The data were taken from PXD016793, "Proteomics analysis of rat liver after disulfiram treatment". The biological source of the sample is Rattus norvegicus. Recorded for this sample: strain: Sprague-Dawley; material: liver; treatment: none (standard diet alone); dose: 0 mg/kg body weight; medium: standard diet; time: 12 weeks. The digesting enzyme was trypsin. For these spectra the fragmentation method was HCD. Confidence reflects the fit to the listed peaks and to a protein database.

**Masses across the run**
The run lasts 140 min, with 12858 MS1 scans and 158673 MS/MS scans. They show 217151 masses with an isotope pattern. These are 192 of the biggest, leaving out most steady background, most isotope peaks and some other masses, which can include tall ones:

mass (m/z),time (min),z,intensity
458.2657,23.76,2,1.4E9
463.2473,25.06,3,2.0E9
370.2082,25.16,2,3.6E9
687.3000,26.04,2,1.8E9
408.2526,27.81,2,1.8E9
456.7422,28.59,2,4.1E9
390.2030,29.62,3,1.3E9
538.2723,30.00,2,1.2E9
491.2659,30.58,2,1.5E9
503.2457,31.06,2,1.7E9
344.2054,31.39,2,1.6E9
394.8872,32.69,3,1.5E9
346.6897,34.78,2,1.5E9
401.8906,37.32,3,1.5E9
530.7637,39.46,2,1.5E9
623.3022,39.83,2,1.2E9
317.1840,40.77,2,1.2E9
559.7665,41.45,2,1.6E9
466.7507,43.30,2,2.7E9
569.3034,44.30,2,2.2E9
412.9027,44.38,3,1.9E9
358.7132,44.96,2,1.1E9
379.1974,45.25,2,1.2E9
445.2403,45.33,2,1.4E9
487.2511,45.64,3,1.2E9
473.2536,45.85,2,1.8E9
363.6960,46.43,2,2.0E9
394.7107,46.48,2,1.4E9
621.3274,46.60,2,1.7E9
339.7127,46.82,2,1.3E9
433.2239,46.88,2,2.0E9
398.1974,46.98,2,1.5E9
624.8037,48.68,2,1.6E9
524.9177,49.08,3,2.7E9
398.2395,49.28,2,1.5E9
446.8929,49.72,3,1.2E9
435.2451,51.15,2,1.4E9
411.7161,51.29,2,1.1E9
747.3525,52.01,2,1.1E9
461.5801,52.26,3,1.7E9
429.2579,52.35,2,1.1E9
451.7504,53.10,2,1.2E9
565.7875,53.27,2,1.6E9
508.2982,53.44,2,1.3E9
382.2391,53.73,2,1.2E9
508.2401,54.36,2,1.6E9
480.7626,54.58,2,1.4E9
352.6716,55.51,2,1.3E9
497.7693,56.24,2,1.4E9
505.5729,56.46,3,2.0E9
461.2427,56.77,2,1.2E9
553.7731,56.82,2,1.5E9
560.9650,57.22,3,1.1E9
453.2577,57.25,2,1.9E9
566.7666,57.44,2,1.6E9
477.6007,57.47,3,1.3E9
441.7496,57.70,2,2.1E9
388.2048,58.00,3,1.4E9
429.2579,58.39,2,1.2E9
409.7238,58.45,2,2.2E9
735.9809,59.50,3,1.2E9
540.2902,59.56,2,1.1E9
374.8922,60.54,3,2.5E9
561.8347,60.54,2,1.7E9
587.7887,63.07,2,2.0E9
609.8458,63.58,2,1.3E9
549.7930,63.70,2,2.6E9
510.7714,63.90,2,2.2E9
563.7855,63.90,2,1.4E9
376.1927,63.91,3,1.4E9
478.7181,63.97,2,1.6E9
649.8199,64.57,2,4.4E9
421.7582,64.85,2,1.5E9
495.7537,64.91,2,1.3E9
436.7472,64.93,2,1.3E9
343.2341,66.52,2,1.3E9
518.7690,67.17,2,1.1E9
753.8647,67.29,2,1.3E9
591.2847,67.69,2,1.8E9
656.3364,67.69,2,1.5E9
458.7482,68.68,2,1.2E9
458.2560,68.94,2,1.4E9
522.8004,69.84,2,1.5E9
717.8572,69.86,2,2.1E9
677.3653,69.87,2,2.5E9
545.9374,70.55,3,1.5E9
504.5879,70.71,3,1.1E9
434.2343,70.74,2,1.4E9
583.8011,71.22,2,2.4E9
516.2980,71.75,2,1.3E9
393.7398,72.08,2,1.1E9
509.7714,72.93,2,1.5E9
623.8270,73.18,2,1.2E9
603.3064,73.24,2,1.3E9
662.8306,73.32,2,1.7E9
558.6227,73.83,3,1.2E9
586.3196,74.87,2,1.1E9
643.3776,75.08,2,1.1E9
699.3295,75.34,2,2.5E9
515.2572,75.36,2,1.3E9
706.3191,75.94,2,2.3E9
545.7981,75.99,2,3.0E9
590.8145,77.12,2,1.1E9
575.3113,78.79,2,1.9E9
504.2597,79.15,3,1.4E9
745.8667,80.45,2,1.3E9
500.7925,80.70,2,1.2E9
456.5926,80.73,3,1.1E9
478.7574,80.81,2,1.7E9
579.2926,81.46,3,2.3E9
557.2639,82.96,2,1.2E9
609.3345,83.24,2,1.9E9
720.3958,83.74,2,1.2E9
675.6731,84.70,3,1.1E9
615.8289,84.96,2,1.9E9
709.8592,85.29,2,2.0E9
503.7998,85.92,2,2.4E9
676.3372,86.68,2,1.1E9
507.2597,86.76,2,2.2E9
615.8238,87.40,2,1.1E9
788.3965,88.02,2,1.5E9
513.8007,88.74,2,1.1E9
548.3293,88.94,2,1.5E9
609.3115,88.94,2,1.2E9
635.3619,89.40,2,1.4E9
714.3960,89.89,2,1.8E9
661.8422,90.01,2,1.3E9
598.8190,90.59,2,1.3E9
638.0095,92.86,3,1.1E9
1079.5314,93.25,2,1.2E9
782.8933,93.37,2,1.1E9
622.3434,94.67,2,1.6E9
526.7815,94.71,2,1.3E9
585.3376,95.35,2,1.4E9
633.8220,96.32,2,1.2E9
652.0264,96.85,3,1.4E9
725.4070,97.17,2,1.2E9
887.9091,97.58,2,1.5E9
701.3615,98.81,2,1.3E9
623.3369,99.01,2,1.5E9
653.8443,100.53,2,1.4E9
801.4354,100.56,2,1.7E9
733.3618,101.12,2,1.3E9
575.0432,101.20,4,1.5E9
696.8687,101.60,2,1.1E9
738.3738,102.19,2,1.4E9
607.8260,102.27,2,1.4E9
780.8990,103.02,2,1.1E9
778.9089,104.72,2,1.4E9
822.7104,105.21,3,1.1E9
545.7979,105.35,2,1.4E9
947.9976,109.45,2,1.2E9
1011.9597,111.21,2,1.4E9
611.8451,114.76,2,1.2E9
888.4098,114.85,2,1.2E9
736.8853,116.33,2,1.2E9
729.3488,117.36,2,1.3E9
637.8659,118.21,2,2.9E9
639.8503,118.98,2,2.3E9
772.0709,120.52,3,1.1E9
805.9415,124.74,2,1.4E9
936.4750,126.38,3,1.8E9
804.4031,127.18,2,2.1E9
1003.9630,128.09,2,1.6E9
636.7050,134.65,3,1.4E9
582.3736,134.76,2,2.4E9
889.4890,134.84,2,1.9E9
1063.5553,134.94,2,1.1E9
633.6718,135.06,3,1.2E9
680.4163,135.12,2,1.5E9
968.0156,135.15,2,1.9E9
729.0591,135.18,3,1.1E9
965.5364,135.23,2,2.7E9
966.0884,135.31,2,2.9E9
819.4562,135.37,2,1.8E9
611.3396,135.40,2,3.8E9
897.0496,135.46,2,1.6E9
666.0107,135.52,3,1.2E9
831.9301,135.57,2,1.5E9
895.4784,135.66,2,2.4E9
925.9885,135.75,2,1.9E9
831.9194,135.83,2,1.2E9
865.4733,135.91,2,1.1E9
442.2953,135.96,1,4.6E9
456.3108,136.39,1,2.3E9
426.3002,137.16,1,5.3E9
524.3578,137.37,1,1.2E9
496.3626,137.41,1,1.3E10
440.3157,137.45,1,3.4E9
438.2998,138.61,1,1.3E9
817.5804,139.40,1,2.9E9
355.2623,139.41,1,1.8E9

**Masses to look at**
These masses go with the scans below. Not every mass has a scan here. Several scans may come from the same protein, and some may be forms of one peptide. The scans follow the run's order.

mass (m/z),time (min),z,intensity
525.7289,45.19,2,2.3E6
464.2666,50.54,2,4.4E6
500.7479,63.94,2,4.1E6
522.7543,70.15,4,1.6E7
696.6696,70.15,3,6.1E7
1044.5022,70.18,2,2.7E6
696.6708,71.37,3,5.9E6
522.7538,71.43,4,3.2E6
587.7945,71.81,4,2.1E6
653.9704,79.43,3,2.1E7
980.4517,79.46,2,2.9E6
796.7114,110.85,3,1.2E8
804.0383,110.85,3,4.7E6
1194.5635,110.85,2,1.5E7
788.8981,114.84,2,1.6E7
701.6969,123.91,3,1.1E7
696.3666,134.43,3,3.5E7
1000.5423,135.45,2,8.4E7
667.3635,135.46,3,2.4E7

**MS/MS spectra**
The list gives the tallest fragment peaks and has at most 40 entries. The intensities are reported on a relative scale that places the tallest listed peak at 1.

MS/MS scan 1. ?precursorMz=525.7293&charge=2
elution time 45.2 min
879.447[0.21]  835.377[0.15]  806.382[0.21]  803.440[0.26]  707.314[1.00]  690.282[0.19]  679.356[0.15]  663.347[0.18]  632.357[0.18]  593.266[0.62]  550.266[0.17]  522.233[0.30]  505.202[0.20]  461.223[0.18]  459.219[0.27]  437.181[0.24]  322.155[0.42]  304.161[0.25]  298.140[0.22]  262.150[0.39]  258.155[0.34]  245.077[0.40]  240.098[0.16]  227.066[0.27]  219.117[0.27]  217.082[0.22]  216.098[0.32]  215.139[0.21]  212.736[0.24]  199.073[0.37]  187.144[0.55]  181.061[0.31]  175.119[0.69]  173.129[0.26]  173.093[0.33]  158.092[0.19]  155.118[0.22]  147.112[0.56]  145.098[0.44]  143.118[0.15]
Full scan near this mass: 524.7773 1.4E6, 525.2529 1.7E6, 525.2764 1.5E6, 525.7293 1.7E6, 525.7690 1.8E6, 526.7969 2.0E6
Call: EDVNAW[Dioxidation]ER (fairly high, 90%)
Fragment ions:
879.447[0.21](n/a)  835.377[0.15](n/a)  806.382[0.21](y6)  803.440[0.26](n/a)  707.314[1.00](y5)  690.282[0.19](y5-17)  679.356[0.15](n/a)  663.347[0.18](n/a)  632.357[0.18](n/a)  593.266[0.62](y4)  550.266[0.17](n/a)  522.233[0.30](y3)  505.202[0.20](y3-17)  461.223[0.18](n/a)  459.219[0.27](n/a)  437.181[0.24](n/a)  322.155[0.42](n/a)  304.161[0.25](y2)  298.140[0.22](n/a)  262.150[0.39](n/a)  258.155[0.34](n/a)  245.077[0.40](b2)  240.098[0.16](n/a)  227.066[0.27](b2-18)  219.117[0.27](n/a)  217.082[0.22](a2)  216.098[0.32](n/a)  215.139[0.21](n/a)  212.736[0.24](n/a)  199.073[0.37](n/a)  187.144[0.55](n/a)  181.061[0.31](n/a)  175.119[0.69](y1)  173.129[0.26](n/a)  173.093[0.33](n/a)  158.092[0.19](y1-17)  155.118[0.22](n/a)  147.112[0.56](n/a)  145.098[0.44](n/a)  143.118[0.15](n/a)

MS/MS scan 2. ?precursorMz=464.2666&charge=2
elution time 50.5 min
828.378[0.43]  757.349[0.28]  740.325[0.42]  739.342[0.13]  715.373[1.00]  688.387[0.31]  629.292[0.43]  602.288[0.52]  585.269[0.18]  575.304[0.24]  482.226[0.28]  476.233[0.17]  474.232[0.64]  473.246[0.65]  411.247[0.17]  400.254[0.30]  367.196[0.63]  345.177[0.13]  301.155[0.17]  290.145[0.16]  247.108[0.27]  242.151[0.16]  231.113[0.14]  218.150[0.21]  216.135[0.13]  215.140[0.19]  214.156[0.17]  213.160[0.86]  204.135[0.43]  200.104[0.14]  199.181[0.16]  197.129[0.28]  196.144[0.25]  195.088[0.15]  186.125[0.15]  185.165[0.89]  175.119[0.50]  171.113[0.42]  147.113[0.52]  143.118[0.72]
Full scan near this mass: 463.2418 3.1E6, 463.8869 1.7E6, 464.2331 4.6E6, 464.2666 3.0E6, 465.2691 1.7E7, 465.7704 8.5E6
Call: VLIQPSN[Deamidated]R (fairly high, 95%)
Fragment ions:
828.378[0.43](n/a)  757.349[0.28](n/a)  740.325[0.42](n/a)  739.342[0.13](n/a)  715.373[1.00](y6)  688.387[0.31](n/a)  629.292[0.43](n/a)  602.288[0.52](y5)  585.269[0.18](n/a)  575.304[0.24](n/a)  482.226[0.28](n/a)  476.233[0.17](n/a)  474.232[0.64](y4)  473.246[0.65](n/a)  411.247[0.17](n/a)  400.254[0.30](n/a)  367.196[0.63](n/a)  345.177[0.13](n/a)  301.155[0.17](n/a)  290.145[0.16](y2)  247.108[0.27](n/a)  242.151[0.16](n/a)  231.113[0.14](n/a)  218.150[0.21](n/a)  216.135[0.13](n/a)  215.140[0.19](n/a)  214.156[0.17](n/a)  213.160[0.86](b2)  204.135[0.43](n/a)  200.104[0.14](n/a)  199.181[0.16](n/a)  197.129[0.28](n/a)  196.144[0.25](n/a)  195.088[0.15](n/a)  186.125[0.15](n/a)  185.165[0.89](a2)  175.119[0.50](y1)  171.113[0.42](n/a)  147.113[0.52](n/a)  143.118[0.72](n/a)

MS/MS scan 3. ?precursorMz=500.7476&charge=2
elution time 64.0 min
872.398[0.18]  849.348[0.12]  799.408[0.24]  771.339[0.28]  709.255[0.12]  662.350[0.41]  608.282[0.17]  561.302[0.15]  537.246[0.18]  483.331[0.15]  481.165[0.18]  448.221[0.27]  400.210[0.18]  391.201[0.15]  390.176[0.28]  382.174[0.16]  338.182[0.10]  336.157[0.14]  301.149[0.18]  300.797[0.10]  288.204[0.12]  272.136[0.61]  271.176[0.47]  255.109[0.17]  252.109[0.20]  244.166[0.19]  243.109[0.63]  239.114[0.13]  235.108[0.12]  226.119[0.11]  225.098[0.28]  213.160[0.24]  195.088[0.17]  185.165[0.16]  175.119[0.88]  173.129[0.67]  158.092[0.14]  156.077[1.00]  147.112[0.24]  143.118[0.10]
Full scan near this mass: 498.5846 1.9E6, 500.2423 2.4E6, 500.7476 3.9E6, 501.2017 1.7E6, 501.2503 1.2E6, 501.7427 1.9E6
Call: KTYAFFSH (high, 99%)
Fragment ions:
872.398[0.18](y7)  849.348[0.12](n/a)  799.408[0.24](n/a)  771.339[0.28](y6)  709.255[0.12](n/a)  662.350[0.41](n/a)  608.282[0.17](y5)  561.302[0.15](n/a)  537.246[0.18](y4)  483.331[0.15](n/a)  481.165[0.18](n/a)  448.221[0.27](n/a)  400.210[0.18](n/a)  391.201[0.15](n/a)  390.176[0.28](y3)  382.174[0.16](internal-YAF)  338.182[0.10](n/a)  336.157[0.14](internal-TYA)  301.149[0.18](n/a)  300.797[0.10](n/a)  288.204[0.12](n/a)  272.136[0.61](n/a)  271.176[0.47](n/a)  255.109[0.17](n/a)  252.109[0.20](n/a)  244.166[0.19](n/a)  243.109[0.63](y2)  239.114[0.13](n/a)  235.108[0.12](n/a)  226.119[0.11](n/a)  225.098[0.28](y2-18)  213.160[0.24](n/a)  195.088[0.17](n/a)  185.165[0.16](n/a)  175.119[0.88](n/a)  173.129[0.67](n/a)  158.092[0.14](n/a)  156.077[1.00](y1)  147.112[0.24](n/a)  143.118[0.10](n/a)

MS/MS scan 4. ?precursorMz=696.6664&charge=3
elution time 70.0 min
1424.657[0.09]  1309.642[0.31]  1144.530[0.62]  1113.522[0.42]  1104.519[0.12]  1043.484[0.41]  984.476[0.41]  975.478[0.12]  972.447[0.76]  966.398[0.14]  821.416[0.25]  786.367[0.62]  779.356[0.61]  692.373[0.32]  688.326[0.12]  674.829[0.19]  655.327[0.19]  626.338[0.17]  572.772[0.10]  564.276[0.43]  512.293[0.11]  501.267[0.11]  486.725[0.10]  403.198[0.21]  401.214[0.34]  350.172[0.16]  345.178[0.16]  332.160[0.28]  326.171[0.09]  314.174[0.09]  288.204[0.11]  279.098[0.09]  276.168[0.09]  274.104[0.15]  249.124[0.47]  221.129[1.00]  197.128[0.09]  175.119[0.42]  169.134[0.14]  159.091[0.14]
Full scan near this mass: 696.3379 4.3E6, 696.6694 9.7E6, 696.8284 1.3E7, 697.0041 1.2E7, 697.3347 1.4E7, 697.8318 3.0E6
Call: KTDGVYDPVEYEKYPER (high, 99%)
Fragment ions:
1424.657[0.09](y11)  1309.642[0.31](y10)  1144.530[0.62](n/a)  1113.522[0.42](y8)  1104.519[0.12](b10)  1043.484[0.41](n/a)  984.476[0.41](y7)  975.478[0.12](b9)  972.447[0.76](n/a)  966.398[0.14](n/a)  821.416[0.25](y6)  786.367[0.62](n/a)  779.356[0.61](b7)  692.373[0.32](y5)  688.326[0.12](n/a)  674.829[0.19](n/a)  655.327[0.19](y10^2)  626.338[0.17](n/a)  572.772[0.10](n/a)  564.276[0.43](y4)  512.293[0.11](n/a)  501.267[0.11](b5)  486.725[0.10](n/a)  403.198[0.21](n/a)  401.214[0.34](y3)  350.172[0.16](n/a)  345.178[0.16](b3)  332.160[0.28](n/a)  326.171[0.09](internal-PVE)  314.174[0.09](n/a)  288.204[0.11](n/a)  279.098[0.09](internal-YD)  276.168[0.09](n/a)  274.104[0.15](internal-TDG)  249.124[0.47](n/a)  221.129[1.00](n/a)  197.128[0.09](internal-PV)  175.119[0.42](y1)  169.134[0.14](internal-PV-28)  159.091[0.14](n/a)

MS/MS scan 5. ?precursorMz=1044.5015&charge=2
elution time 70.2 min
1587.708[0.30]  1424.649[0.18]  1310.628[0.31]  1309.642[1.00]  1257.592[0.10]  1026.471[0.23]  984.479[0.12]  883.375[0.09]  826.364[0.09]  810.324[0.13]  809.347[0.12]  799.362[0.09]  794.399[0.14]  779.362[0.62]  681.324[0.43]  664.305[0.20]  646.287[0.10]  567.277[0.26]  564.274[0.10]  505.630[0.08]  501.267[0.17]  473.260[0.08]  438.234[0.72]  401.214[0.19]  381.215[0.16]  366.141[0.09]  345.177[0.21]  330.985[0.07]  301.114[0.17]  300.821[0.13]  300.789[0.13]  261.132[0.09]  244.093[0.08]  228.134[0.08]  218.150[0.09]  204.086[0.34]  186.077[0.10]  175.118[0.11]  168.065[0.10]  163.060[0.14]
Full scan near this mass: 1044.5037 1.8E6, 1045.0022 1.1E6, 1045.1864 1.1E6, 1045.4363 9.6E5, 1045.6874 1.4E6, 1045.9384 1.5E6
Same neutral mass as scan 4, in a different charge state and at about the same time. Recurring here: scan 4's b5, b7, y1, y3, y4, y7, y10 and y11.
Call: KTDGVYDPVEYEKYPER (high, 99%)
Fragment ions:
1587.708[0.30](n/a)  1424.649[0.18](y11)  1310.628[0.31](n/a)  1309.642[1.00](y10)  1257.592[0.10](n/a)  1026.471[0.23](n/a)  984.479[0.12](y7)  883.375[0.09](n/a)  826.364[0.09](n/a)  810.324[0.13](n/a)  809.347[0.12](n/a)  799.362[0.09](n/a)  794.399[0.14](n/a)  779.362[0.62](b7)  681.324[0.43](n/a)  664.305[0.20](n/a)  646.287[0.10](n/a)  567.277[0.26](n/a)  564.274[0.10](y4)  505.630[0.08](n/a)  501.267[0.17](b5)  473.260[0.08](n/a)  438.234[0.72](n/a)  401.214[0.19](y3)  381.215[0.16](n/a)  366.141[0.09](n/a)  345.177[0.21](b3)  330.985[0.07](n/a)  301.114[0.17](n/a)  300.821[0.13](n/a)  300.789[0.13](n/a)  261.132[0.09](n/a)  244.093[0.08](n/a)  228.134[0.08](n/a)  218.150[0.09](n/a)  204.086[0.34](n/a)  186.077[0.10](n/a)  175.118[0.11](y1)  168.065[0.10](n/a)  163.060[0.14](n/a)

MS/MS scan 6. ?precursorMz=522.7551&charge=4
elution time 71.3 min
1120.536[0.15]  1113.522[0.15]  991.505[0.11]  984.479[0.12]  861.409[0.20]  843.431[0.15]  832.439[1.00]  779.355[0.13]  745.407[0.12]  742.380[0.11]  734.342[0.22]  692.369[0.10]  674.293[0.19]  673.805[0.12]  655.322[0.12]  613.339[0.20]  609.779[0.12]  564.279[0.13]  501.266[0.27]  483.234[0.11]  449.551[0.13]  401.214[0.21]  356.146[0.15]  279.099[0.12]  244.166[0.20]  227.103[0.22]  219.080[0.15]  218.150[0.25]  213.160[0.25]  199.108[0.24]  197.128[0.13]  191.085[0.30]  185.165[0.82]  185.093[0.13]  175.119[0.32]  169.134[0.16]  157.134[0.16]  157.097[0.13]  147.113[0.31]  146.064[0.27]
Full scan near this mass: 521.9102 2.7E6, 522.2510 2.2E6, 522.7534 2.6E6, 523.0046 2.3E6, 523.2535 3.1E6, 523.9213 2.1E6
The same neutral mass as scan 5, at another charge. Shared peaks include that scan's b5, b7, y1, y3, y4 and y7.
Call: KTDGVYDPVEYEKYPER (high, 99%)
Fragment ions:
1120.536[0.15](n/a)  1113.522[0.15](y8)  991.505[0.11](n/a)  984.479[0.12](y7)  861.409[0.20](n/a)  843.431[0.15](n/a)  832.439[1.00](n/a)  779.355[0.13](b7)  745.407[0.12](n/a)  742.380[0.11](n/a)  734.342[0.22](n/a)  692.369[0.10](y5)  674.293[0.19](n/a)  673.805[0.12](n/a)  655.322[0.12](y10^2)  613.339[0.20](n/a)  609.779[0.12](n/a)  564.279[0.13](y4)  501.266[0.27](b5)  483.234[0.11](n/a)  449.551[0.13](n/a)  401.214[0.21](y3)  356.146[0.15](n/a)  279.099[0.12](n/a)  244.166[0.20](n/a)  227.103[0.22](n/a)  219.080[0.15](n/a)  218.150[0.25](n/a)  213.160[0.25](n/a)  199.108[0.24](n/a)  197.128[0.13](n/a)  191.085[0.30](n/a)  185.165[0.82](n/a)  185.093[0.13](n/a)  175.119[0.32](y1)  169.134[0.16](n/a)  157.134[0.16](n/a)  157.097[0.13](n/a)  147.113[0.31](n/a)  146.064[0.27](n/a)

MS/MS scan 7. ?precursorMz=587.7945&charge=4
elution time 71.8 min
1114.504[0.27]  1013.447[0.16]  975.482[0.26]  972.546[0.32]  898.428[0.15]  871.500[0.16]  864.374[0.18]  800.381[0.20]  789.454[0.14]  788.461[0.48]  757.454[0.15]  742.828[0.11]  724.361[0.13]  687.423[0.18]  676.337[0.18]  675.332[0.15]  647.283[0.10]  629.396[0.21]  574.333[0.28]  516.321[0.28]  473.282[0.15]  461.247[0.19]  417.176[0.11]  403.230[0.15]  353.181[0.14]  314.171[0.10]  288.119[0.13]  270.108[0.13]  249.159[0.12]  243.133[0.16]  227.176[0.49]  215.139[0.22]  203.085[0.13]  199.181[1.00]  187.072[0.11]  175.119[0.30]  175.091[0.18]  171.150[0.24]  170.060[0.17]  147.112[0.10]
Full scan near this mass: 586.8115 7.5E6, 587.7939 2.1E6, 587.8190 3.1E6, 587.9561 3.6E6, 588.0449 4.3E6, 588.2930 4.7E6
Call: LLALGHHTPFM[Oxidation]HLGM[Oxidation]AHNYR (low, 60%) or anything else (low, 40%)
Fragment ions:
1114.504[0.27](y9)  1013.447[0.16](n/a)  975.482[0.26](n/a)  972.546[0.32](n/a)  898.428[0.15](n/a)  871.500[0.16](n/a)  864.374[0.18](y7)  800.381[0.20](y7-64)  789.454[0.14](n/a)  788.461[0.48](n/a)  757.454[0.15](n/a)  742.828[0.11](n/a)  724.361[0.13](n/a)  687.423[0.18](n/a)  676.337[0.18](n/a)  675.332[0.15](n/a)  647.283[0.10](n/a)  629.396[0.21](n/a)  574.333[0.28](n/a)  516.321[0.28](n/a)  473.282[0.15](n/a)  461.247[0.19](n/a)  417.176[0.11](n/a)  403.230[0.15](n/a)  353.181[0.14](n/a)  314.171[0.10](n/a)  288.119[0.13](n/a)  270.108[0.13](n/a)  249.159[0.12](n/a)  243.133[0.16](n/a)  227.176[0.49](b2)  215.139[0.22](n/a)  203.085[0.13](n/a)  199.181[1.00](a2)  187.072[0.11](n/a)  175.119[0.30](y1)  175.091[0.18](n/a)  171.150[0.24](n/a)  170.060[0.17](n/a)  147.112[0.10](n/a)

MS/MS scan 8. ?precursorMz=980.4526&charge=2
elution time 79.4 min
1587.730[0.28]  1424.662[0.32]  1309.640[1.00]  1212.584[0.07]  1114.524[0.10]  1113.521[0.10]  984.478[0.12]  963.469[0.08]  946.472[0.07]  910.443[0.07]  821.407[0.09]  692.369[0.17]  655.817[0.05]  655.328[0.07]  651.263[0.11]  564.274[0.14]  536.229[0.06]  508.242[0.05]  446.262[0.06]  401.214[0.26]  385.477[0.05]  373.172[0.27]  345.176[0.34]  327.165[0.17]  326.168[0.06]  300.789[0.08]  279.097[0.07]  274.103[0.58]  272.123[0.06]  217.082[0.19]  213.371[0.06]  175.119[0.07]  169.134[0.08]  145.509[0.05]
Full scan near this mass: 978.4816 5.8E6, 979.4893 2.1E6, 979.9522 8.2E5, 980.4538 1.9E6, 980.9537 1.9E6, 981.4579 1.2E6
Relative to scan 4, this peptide measures about 128.09 Da lighter. Recurring here: that scan's y4, y5, y6, y7, y8, y10, y10^2 and y11. Moved by the same mass: that scan's b5 to 373.172 (b4 here), b7 to 651.263 (b6 here).
Call: TDGVYDPVEYEKYPER (high, 99%)
Fragment ions:
1587.730[0.28](y12)  1424.662[0.32](y11)  1309.640[1.00](y10)  1212.584[0.07](y9)  1114.524[0.10](y8+i)  1113.521[0.10](y8)  984.478[0.12](y7)  963.469[0.08](n/a)  946.472[0.07](n/a)  910.443[0.07](n/a)  821.407[0.09](y6)  692.369[0.17](y5)  655.817[0.05](n/a)  655.328[0.07](y10^2)  651.263[0.11](b6)  564.274[0.14](y4)  536.229[0.06](b5)  508.242[0.05](a5)  446.262[0.06](n/a)  401.214[0.26](y3)  385.477[0.05](n/a)  373.172[0.27](b4)  345.176[0.34](a4)  327.165[0.17](n/a)  326.168[0.06](n/a)  300.789[0.08](n/a)  279.097[0.07](internal-YD)  274.103[0.58](b3)  272.123[0.06](internal-DGV)  217.082[0.19](b2)  213.371[0.06](n/a)  175.119[0.07](y1)  169.134[0.08](n/a)  145.509[0.05](n/a)

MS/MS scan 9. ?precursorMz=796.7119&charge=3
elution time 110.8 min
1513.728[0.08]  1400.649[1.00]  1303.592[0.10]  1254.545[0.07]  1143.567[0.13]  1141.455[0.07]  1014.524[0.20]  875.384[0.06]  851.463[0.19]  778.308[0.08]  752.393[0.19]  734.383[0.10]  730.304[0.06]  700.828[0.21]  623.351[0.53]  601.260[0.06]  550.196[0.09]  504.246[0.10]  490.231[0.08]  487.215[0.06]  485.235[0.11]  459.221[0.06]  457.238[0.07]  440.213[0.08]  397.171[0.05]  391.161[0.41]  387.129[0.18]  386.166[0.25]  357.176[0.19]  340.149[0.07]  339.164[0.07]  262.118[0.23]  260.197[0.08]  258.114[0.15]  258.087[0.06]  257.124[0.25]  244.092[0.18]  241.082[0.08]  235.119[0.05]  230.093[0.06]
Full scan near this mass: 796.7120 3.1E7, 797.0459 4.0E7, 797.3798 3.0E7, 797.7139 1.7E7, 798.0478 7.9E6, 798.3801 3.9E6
Call: GAQEVFNELPC[Carbamidomethyl]EYVEPHELK (high, 99%)
Fragment ions:
1513.728[0.08](y12)  1400.649[1.00](y11)  1303.592[0.10](y10)  1254.545[0.07](n/a)  1143.567[0.13](y9)  1141.455[0.07](n/a)  1014.524[0.20](y8)  875.384[0.06](b8)  851.463[0.19](y7)  778.308[0.08](internal-PC[Carbamidomethyl]EYVE)  752.393[0.19](y6)  734.383[0.10](y6-18)  730.304[0.06](n/a)  700.828[0.21](y11^2)  623.351[0.53](y5)  601.260[0.06](n/a)  550.196[0.09](internal-PC[Carbamidomethyl]EY)  504.246[0.10](internal-QEVF)  490.231[0.08](internal-EVFN)  487.215[0.06](n/a)  485.235[0.11](b5)  459.221[0.06](n/a)  457.238[0.07](a5)  440.213[0.08](n/a)  397.171[0.05](n/a)  391.161[0.41](internal-FNE)  387.129[0.18](n/a)  386.166[0.25](b4)  357.176[0.19](internal-QEV)  340.149[0.07](n/a)  339.164[0.07](internal-QEV-18)  262.118[0.23](internal-FN)  260.197[0.08](y2)  258.114[0.15](n/a)  258.087[0.06](n/a)  257.124[0.25](b3)  244.092[0.18](internal-NE)  241.082[0.08](n/a)  235.119[0.05](internal-PH)  230.093[0.06](n/a)

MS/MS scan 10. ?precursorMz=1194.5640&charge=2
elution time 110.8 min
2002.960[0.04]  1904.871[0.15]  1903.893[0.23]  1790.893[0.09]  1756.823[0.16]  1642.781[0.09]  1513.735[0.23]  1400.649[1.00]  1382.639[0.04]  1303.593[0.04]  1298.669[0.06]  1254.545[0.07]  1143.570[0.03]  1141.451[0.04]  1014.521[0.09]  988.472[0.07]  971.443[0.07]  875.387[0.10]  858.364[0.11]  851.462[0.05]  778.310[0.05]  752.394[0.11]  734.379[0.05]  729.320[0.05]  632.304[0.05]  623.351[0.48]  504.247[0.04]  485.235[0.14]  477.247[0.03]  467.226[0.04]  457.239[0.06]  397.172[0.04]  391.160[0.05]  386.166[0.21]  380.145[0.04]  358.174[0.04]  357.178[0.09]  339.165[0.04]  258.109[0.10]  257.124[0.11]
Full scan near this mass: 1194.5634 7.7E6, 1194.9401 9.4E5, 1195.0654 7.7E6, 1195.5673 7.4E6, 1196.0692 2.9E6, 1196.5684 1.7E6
Same neutral mass as scan 9, at another charge and at about the same time. Shared peaks include that scan's y5, y6, y7, y8, y9, y10, y11 and y12.
Call: GAQEVFNELPC[Carbamidomethyl]EYVEPHELK (high, 99%)
Fragment ions:
2002.960[0.04](y16)  1904.871[0.15](n/a)  1903.893[0.23](y15)  1790.893[0.09](n/a)  1756.823[0.16](y14)  1642.781[0.09](y13)  1513.735[0.23](y12)  1400.649[1.00](y11)  1382.639[0.04](y11-18)  1303.593[0.04](y10)  1298.669[0.06](n/a)  1254.545[0.07](n/a)  1143.570[0.03](y9)  1141.451[0.04](n/a)  1014.521[0.09](y8)  988.472[0.07](b9)  971.443[0.07](b9-17)  875.387[0.10](b8)  858.364[0.11](b8-17)  851.462[0.05](y7)  778.310[0.05](internal-PC[Carbamidomethyl]EYVE)  752.394[0.11](y6)  734.379[0.05](y6-18)  729.320[0.05](b7-17)  632.304[0.05](b6)  623.351[0.48](y5)  504.247[0.04](internal-QEVF)  485.235[0.14](b5)  477.247[0.03](internal-PHEL)  467.226[0.04](b5-18)  457.239[0.06](a5)  397.172[0.04](n/a)  391.160[0.05](internal-FNE)  386.166[0.21](b4)  380.145[0.04](n/a)  358.174[0.04](a4)  357.178[0.09](internal-QEV)  339.165[0.04](internal-QEV-18)  258.109[0.10](internal-QE)  257.124[0.11](b3)

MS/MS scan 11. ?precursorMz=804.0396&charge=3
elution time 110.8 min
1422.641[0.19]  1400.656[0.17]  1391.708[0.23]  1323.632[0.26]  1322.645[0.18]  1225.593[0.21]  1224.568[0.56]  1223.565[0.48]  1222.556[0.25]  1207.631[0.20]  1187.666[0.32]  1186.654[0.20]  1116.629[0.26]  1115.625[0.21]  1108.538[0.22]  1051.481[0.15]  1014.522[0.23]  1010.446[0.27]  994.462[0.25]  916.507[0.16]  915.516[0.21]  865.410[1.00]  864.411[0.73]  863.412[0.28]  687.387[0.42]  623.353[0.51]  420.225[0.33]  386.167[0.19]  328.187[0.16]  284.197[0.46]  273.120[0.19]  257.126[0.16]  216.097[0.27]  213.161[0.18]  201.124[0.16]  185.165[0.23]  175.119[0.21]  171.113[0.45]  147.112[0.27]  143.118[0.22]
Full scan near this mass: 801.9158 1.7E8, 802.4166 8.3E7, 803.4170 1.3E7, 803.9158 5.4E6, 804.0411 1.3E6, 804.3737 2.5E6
Call: GAQEVFNELPC[Carbamidomethyl]EYVEPHELK and a sodium ion in place of a proton (+21.982 Da), position not fixed by the fragments (low, 40%) or anything else (low, 60%)
Fragment ions:
1422.641[0.19](n/a)  1400.656[0.17](y11)  1391.708[0.23](n/a)  1323.632[0.26](n/a)  1322.645[0.18](n/a)  1225.593[0.21](n/a)  1224.568[0.56](n/a)  1223.565[0.48](n/a)  1222.556[0.25](n/a)  1207.631[0.20](n/a)  1187.666[0.32](n/a)  1186.654[0.20](n/a)  1116.629[0.26](n/a)  1115.625[0.21](n/a)  1108.538[0.22](n/a)  1051.481[0.15](n/a)  1014.522[0.23](y8)  1010.446[0.27](b9)  994.462[0.25](n/a)  916.507[0.16](n/a)  915.516[0.21](n/a)  865.410[1.00](n/a)  864.411[0.73](n/a)  863.412[0.28](n/a)  687.387[0.42](n/a)  623.353[0.51](y5)  420.225[0.33](n/a)  386.167[0.19](b4)  328.187[0.16](n/a)  284.197[0.46](n/a)  273.120[0.19](n/a)  257.126[0.16](b3)  216.097[0.27](n/a)  213.161[0.18](n/a)  201.124[0.16](n/a)  185.165[0.23](n/a)  175.119[0.21](n/a)  171.113[0.45](n/a)  147.112[0.27](y1)  143.118[0.22](n/a)

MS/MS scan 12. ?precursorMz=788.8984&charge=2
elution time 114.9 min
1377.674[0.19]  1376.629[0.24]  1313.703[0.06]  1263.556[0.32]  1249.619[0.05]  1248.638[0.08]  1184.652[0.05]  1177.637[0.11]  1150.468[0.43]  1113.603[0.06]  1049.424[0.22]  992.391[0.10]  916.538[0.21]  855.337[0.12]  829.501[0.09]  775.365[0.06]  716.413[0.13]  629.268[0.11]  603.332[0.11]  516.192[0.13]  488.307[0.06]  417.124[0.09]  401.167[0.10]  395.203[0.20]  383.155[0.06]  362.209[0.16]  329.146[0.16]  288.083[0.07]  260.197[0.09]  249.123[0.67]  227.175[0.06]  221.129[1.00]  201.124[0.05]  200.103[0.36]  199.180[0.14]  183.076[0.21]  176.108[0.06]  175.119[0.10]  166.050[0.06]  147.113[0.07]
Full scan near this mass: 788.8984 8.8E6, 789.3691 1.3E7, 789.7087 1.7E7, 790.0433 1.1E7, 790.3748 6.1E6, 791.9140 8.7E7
Call: AQEANM[Oxidation]SLLDEVLK (high, 99%)
Fragment ions:
1377.674[0.19](y12)  1376.629[0.24](n/a)  1313.703[0.06](n/a)  1263.556[0.32](n/a)  1249.619[0.05](n/a)  1248.638[0.08](y11)  1184.652[0.05](y11-64)  1177.637[0.11](n/a)  1150.468[0.43](n/a)  1113.603[0.06](n/a)  1049.424[0.22](n/a)  992.391[0.10](n/a)  916.538[0.21](y8)  855.337[0.12](n/a)  829.501[0.09](y7)  775.365[0.06](n/a)  716.413[0.13](y6)  629.268[0.11](n/a)  603.332[0.11](y5)  516.192[0.13](n/a)  488.307[0.06](y4)  417.124[0.09](n/a)  401.167[0.10](n/a)  395.203[0.20](n/a)  383.155[0.06](b4-17)  362.209[0.16](n/a)  329.146[0.16](b3)  288.083[0.07](n/a)  260.197[0.09](y2)  249.123[0.67](n/a)  227.175[0.06](n/a)  221.129[1.00](n/a)  201.124[0.05](n/a)  200.103[0.36](b2)  199.180[0.14](n/a)  183.076[0.21](b2-17)  176.108[0.06](n/a)  175.119[0.10](n/a)  166.050[0.06](n/a)  147.113[0.07](y1)

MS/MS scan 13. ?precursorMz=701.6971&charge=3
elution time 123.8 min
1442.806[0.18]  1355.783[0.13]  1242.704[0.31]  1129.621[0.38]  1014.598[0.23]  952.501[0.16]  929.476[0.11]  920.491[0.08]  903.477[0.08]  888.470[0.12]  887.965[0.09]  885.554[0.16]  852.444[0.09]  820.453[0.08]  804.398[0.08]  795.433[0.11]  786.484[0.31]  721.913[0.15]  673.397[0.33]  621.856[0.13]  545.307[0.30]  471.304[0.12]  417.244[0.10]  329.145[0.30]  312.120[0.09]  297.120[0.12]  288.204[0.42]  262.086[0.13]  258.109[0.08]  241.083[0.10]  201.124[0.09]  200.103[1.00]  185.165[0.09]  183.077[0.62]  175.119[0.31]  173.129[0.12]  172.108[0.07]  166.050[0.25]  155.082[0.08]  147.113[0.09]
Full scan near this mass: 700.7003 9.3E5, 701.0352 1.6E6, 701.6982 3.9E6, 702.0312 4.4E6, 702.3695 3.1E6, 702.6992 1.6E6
Compared with scan 12, this peptide measures about 526.29 Da heavier. Shared peaks include that scan's b2 and b3. Moved by the same mass: that scan's y1 to 673.397 (y5 here), y2 to 786.484 (y6 here), y4 to 1014.598 (y8 here), y5 to 1129.621 (y9 here), y6 to 1242.704 (y10 here).
Call: AQEANM[Oxidation]SLLDEVLKQEIR (high, 99%)
Fragment ions:
1442.806[0.18](y12)  1355.783[0.13](y11)  1242.704[0.31](y10)  1129.621[0.38](y9)  1014.598[0.23](y8)  952.501[0.16](y16^2)  929.476[0.11](n/a)  920.491[0.08](y16-64^2)  903.477[0.08](n/a)  888.470[0.12](y15^2+i)  887.965[0.09](y15^2)  885.554[0.16](y7)  852.444[0.09](y14^2)  820.453[0.08](y14-64^2)  804.398[0.08](n/a)  795.433[0.11](y13^2)  786.484[0.31](y6)  721.913[0.15](y12^2)  673.397[0.33](y5)  621.856[0.13](y10^2)  545.307[0.30](y4)  471.304[0.12](n/a)  417.244[0.10](y3)  329.145[0.30](b3)  312.120[0.09](b3-17)  297.120[0.12](n/a)  288.204[0.42](y2)  262.086[0.13](internal-NM[Oxidation])  258.109[0.08](internal-QE)  241.083[0.10](n/a)  201.124[0.09](internal-SL)  200.103[1.00](b2)  185.165[0.09](n/a)  183.077[0.62](b2-17)  175.119[0.31](y1)  173.129[0.12](internal-SL-28)  172.108[0.07](a2)  166.050[0.25](n/a)  155.082[0.08](n/a)  147.113[0.09](n/a)

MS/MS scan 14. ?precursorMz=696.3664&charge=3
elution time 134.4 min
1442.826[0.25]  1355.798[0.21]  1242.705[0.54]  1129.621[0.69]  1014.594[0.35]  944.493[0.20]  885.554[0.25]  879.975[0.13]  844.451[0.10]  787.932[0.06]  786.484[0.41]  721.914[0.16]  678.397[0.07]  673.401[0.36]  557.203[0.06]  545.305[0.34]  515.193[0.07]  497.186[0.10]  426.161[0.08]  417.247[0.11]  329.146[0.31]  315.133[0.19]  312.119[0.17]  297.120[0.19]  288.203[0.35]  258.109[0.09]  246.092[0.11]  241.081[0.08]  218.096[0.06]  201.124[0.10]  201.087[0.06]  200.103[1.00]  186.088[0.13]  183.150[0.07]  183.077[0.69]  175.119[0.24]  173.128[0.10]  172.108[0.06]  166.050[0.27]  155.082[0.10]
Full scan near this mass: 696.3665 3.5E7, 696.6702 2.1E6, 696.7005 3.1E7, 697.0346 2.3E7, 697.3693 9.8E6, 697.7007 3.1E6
Against scan 13, this peptide measures about 15.99 Da lighter. Shared peaks include scan 13's y6, y7, y8, y9, y10, y11, y12 and y12^2. Shifted by that mass, divided by the ion's charge: that scan's y14^2 to 844.451, y15^2 to 879.975, y16^2 to 944.493.
Call: AQEANMSLLDEVLKQEIR (high, 99%)
Fragment ions:
1442.826[0.25](y12)  1355.798[0.21](y11)  1242.705[0.54](y10)  1129.621[0.69](y9)  1014.594[0.35](y8)  944.493[0.20](y16^2)  885.554[0.25](y7)  879.975[0.13](y15^2)  844.451[0.10](y14^2)  787.932[0.06](n/a)  786.484[0.41](y6)  721.914[0.16](y12^2)  678.397[0.07](y11^2)  673.401[0.36](y5)  557.203[0.06](n/a)  545.305[0.34](y4)  515.193[0.07](n/a)  497.186[0.10](n/a)  426.161[0.08](n/a)  417.247[0.11](y3)  329.146[0.31](b3)  315.133[0.19](internal-EAN)  312.119[0.17](b3-17)  297.120[0.19](internal-EAN-18)  288.203[0.35](y2)  258.109[0.09](internal-QE)  246.092[0.11](internal-NM)  241.081[0.08](n/a)  218.096[0.06](internal-NM-28)  201.124[0.10](internal-SL)  201.087[0.06](internal-EA)  200.103[1.00](b2)  186.088[0.13](internal-AN)  183.150[0.07](n/a)  183.077[0.69](b2-17)  175.119[0.24](y1)  173.128[0.10](internal-SL-28)  172.108[0.06](a2)  166.050[0.27](n/a)  155.082[0.10](n/a)

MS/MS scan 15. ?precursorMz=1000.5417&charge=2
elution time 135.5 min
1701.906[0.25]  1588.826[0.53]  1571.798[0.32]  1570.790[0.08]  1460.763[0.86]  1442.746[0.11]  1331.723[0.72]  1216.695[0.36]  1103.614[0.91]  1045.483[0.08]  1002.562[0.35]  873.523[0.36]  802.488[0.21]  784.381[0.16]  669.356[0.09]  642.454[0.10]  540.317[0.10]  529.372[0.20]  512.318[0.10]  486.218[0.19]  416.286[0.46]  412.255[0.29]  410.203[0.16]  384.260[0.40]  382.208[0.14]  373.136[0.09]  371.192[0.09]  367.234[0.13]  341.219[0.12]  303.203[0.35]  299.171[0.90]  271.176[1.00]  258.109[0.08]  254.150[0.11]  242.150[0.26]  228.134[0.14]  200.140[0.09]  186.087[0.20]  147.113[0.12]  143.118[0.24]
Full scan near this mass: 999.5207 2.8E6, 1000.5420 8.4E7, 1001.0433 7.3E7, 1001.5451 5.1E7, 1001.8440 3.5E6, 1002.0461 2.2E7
Call: AGGILQEDITEAC[Carbamidomethyl]LILGVK (high, 99%)
Fragment ions:
1701.906[0.25](y15)  1588.826[0.53](y14)  1571.798[0.32](y14-17)  1570.790[0.08](n/a)  1460.763[0.86](y13)  1442.746[0.11](y13-18)  1331.723[0.72](y12)  1216.695[0.36](y11)  1103.614[0.91](y10)  1045.483[0.08](n/a)  1002.562[0.35](y9)  873.523[0.36](y8)  802.488[0.21](y7)  784.381[0.16](b8)  669.356[0.09](b7)  642.454[0.10](y6)  540.317[0.10](b6)  529.372[0.20](y5)  512.318[0.10](a6)  486.218[0.19](internal-LQED)  416.286[0.46](y4)  412.255[0.29](b5)  410.203[0.16](n/a)  384.260[0.40](a5)  382.208[0.14](n/a)  373.136[0.09](internal-QED)  371.192[0.09](internal-LQE)  367.234[0.13](n/a)  341.219[0.12](internal-GGIL)  303.203[0.35](y3)  299.171[0.90](b4)  271.176[1.00](a4)  258.109[0.08](internal-QE)  254.150[0.11](n/a)  242.150[0.26](internal-LQ)  228.134[0.14](internal-GGI)  200.140[0.09](n/a)  186.087[0.20](b3)  147.113[0.12](y1)  143.118[0.24](n/a)

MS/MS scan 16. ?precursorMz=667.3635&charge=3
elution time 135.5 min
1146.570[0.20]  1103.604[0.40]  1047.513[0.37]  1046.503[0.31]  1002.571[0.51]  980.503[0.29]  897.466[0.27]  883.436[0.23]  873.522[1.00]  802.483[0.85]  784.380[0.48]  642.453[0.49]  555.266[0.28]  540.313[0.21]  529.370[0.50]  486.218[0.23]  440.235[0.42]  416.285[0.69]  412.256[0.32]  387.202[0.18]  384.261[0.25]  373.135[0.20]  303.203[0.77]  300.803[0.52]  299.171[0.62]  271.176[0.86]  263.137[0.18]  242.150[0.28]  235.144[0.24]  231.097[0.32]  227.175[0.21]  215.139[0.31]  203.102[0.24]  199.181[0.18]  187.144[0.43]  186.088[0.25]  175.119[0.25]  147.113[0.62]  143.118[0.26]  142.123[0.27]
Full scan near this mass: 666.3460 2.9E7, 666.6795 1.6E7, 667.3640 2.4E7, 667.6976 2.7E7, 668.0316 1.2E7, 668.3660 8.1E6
The same neutral mass as scan 15, in a different charge state and at about the same time. The peaks in common include that scan's y3, y4, y5, y6, y7, y8, y9 and y10.
Call: AGGILQEDITEAC[Carbamidomethyl]LILGVK (high, 99%)
Fragment ions:
1146.570[0.20](n/a)  1103.604[0.40](y10)  1047.513[0.37](n/a)  1046.503[0.31](n/a)  1002.571[0.51](y9)  980.503[0.29](b10-18)  897.466[0.27](b9)  883.436[0.23](n/a)  873.522[1.00](y8)  802.483[0.85](y7)  784.380[0.48](b8)  642.453[0.49](y6)  555.266[0.28](n/a)  540.313[0.21](b6)  529.370[0.50](y5)  486.218[0.23](internal-LQED)  440.235[0.42](n/a)  416.285[0.69](y4)  412.256[0.32](b5)  387.202[0.18](n/a)  384.261[0.25](a5)  373.135[0.20](internal-QED)  303.203[0.77](y3)  300.803[0.52](n/a)  299.171[0.62](b4)  271.176[0.86](a4)  263.137[0.18](n/a)  242.150[0.28](internal-LQ)  235.144[0.24](n/a)  231.097[0.32](internal-TE)  227.175[0.21](internal-IL)  215.139[0.31](internal-IT)  203.102[0.24](internal-TE-28)  199.181[0.18](internal-IL-28)  187.144[0.43](internal-IT-28)  186.088[0.25](b3)  175.119[0.25](n/a)  147.113[0.62](y1)  143.118[0.26](n/a)  142.123[0.27](n/a)

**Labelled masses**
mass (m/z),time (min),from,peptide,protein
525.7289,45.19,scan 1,EDVNAW[Dioxidation]ER,Aass
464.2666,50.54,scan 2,VLIQPSN[Deamidated]R,Aass
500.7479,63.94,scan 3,KTYAFFSH,Aass
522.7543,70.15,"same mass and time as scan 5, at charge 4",KTDGVYDPVEYEKYPER,Aass
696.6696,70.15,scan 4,KTDGVYDPVEYEKYPER,Aass
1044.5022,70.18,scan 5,KTDGVYDPVEYEKYPER,Aass
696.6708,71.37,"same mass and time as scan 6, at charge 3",KTDGVYDPVEYEKYPER,Aass
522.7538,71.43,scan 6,KTDGVYDPVEYEKYPER,Aass
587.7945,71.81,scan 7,LLALGHHTPFM[Oxidation]HLGM[Oxidation]AHNYR (uncertain),"Aass, if the peptide is right"
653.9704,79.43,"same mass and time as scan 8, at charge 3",TDGVYDPVEYEKYPER,Aass
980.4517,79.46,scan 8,TDGVYDPVEYEKYPER,Aass
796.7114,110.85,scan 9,GAQEVFNELPC[Carbamidomethyl]EYVEPHELK,Aass
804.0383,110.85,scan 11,"GAQEVFNELPC[Carbamidomethyl]EYVEPHELK and a sodium ion in place of a proton (+21.982 Da), position not fixed by the fragments (only a guess)","Aass, if the peptide is right"
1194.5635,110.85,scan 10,GAQEVFNELPC[Carbamidomethyl]EYVEPHELK,Aass
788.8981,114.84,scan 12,AQEANM[Oxidation]SLLDEVLK,Aass
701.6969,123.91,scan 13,AQEANM[Oxidation]SLLDEVLKQEIR,Aass
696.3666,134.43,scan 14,AQEANMSLLDEVLKQEIR,Aass
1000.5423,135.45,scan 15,AGGILQEDITEAC[Carbamidomethyl]LILGVK,Aass
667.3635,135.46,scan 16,AGGILQEDITEAC[Carbamidomethyl]LILGVK,Aass

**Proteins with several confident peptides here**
- Scans 1, 2, 3, 4, 5, 6, 8, 9, 10, 12, 13, 14, 15 and 16: 9 peptides of Alpha-aminoadipic semialdehyde synthase, mitochondrial (Aass, A2VCW9). These scans cover residues 31-38, 57-64, 75-93, 104-111, 115-132, 230-249 and 274-290 of its 926 residues. Scans 7 and 11 may belong here too.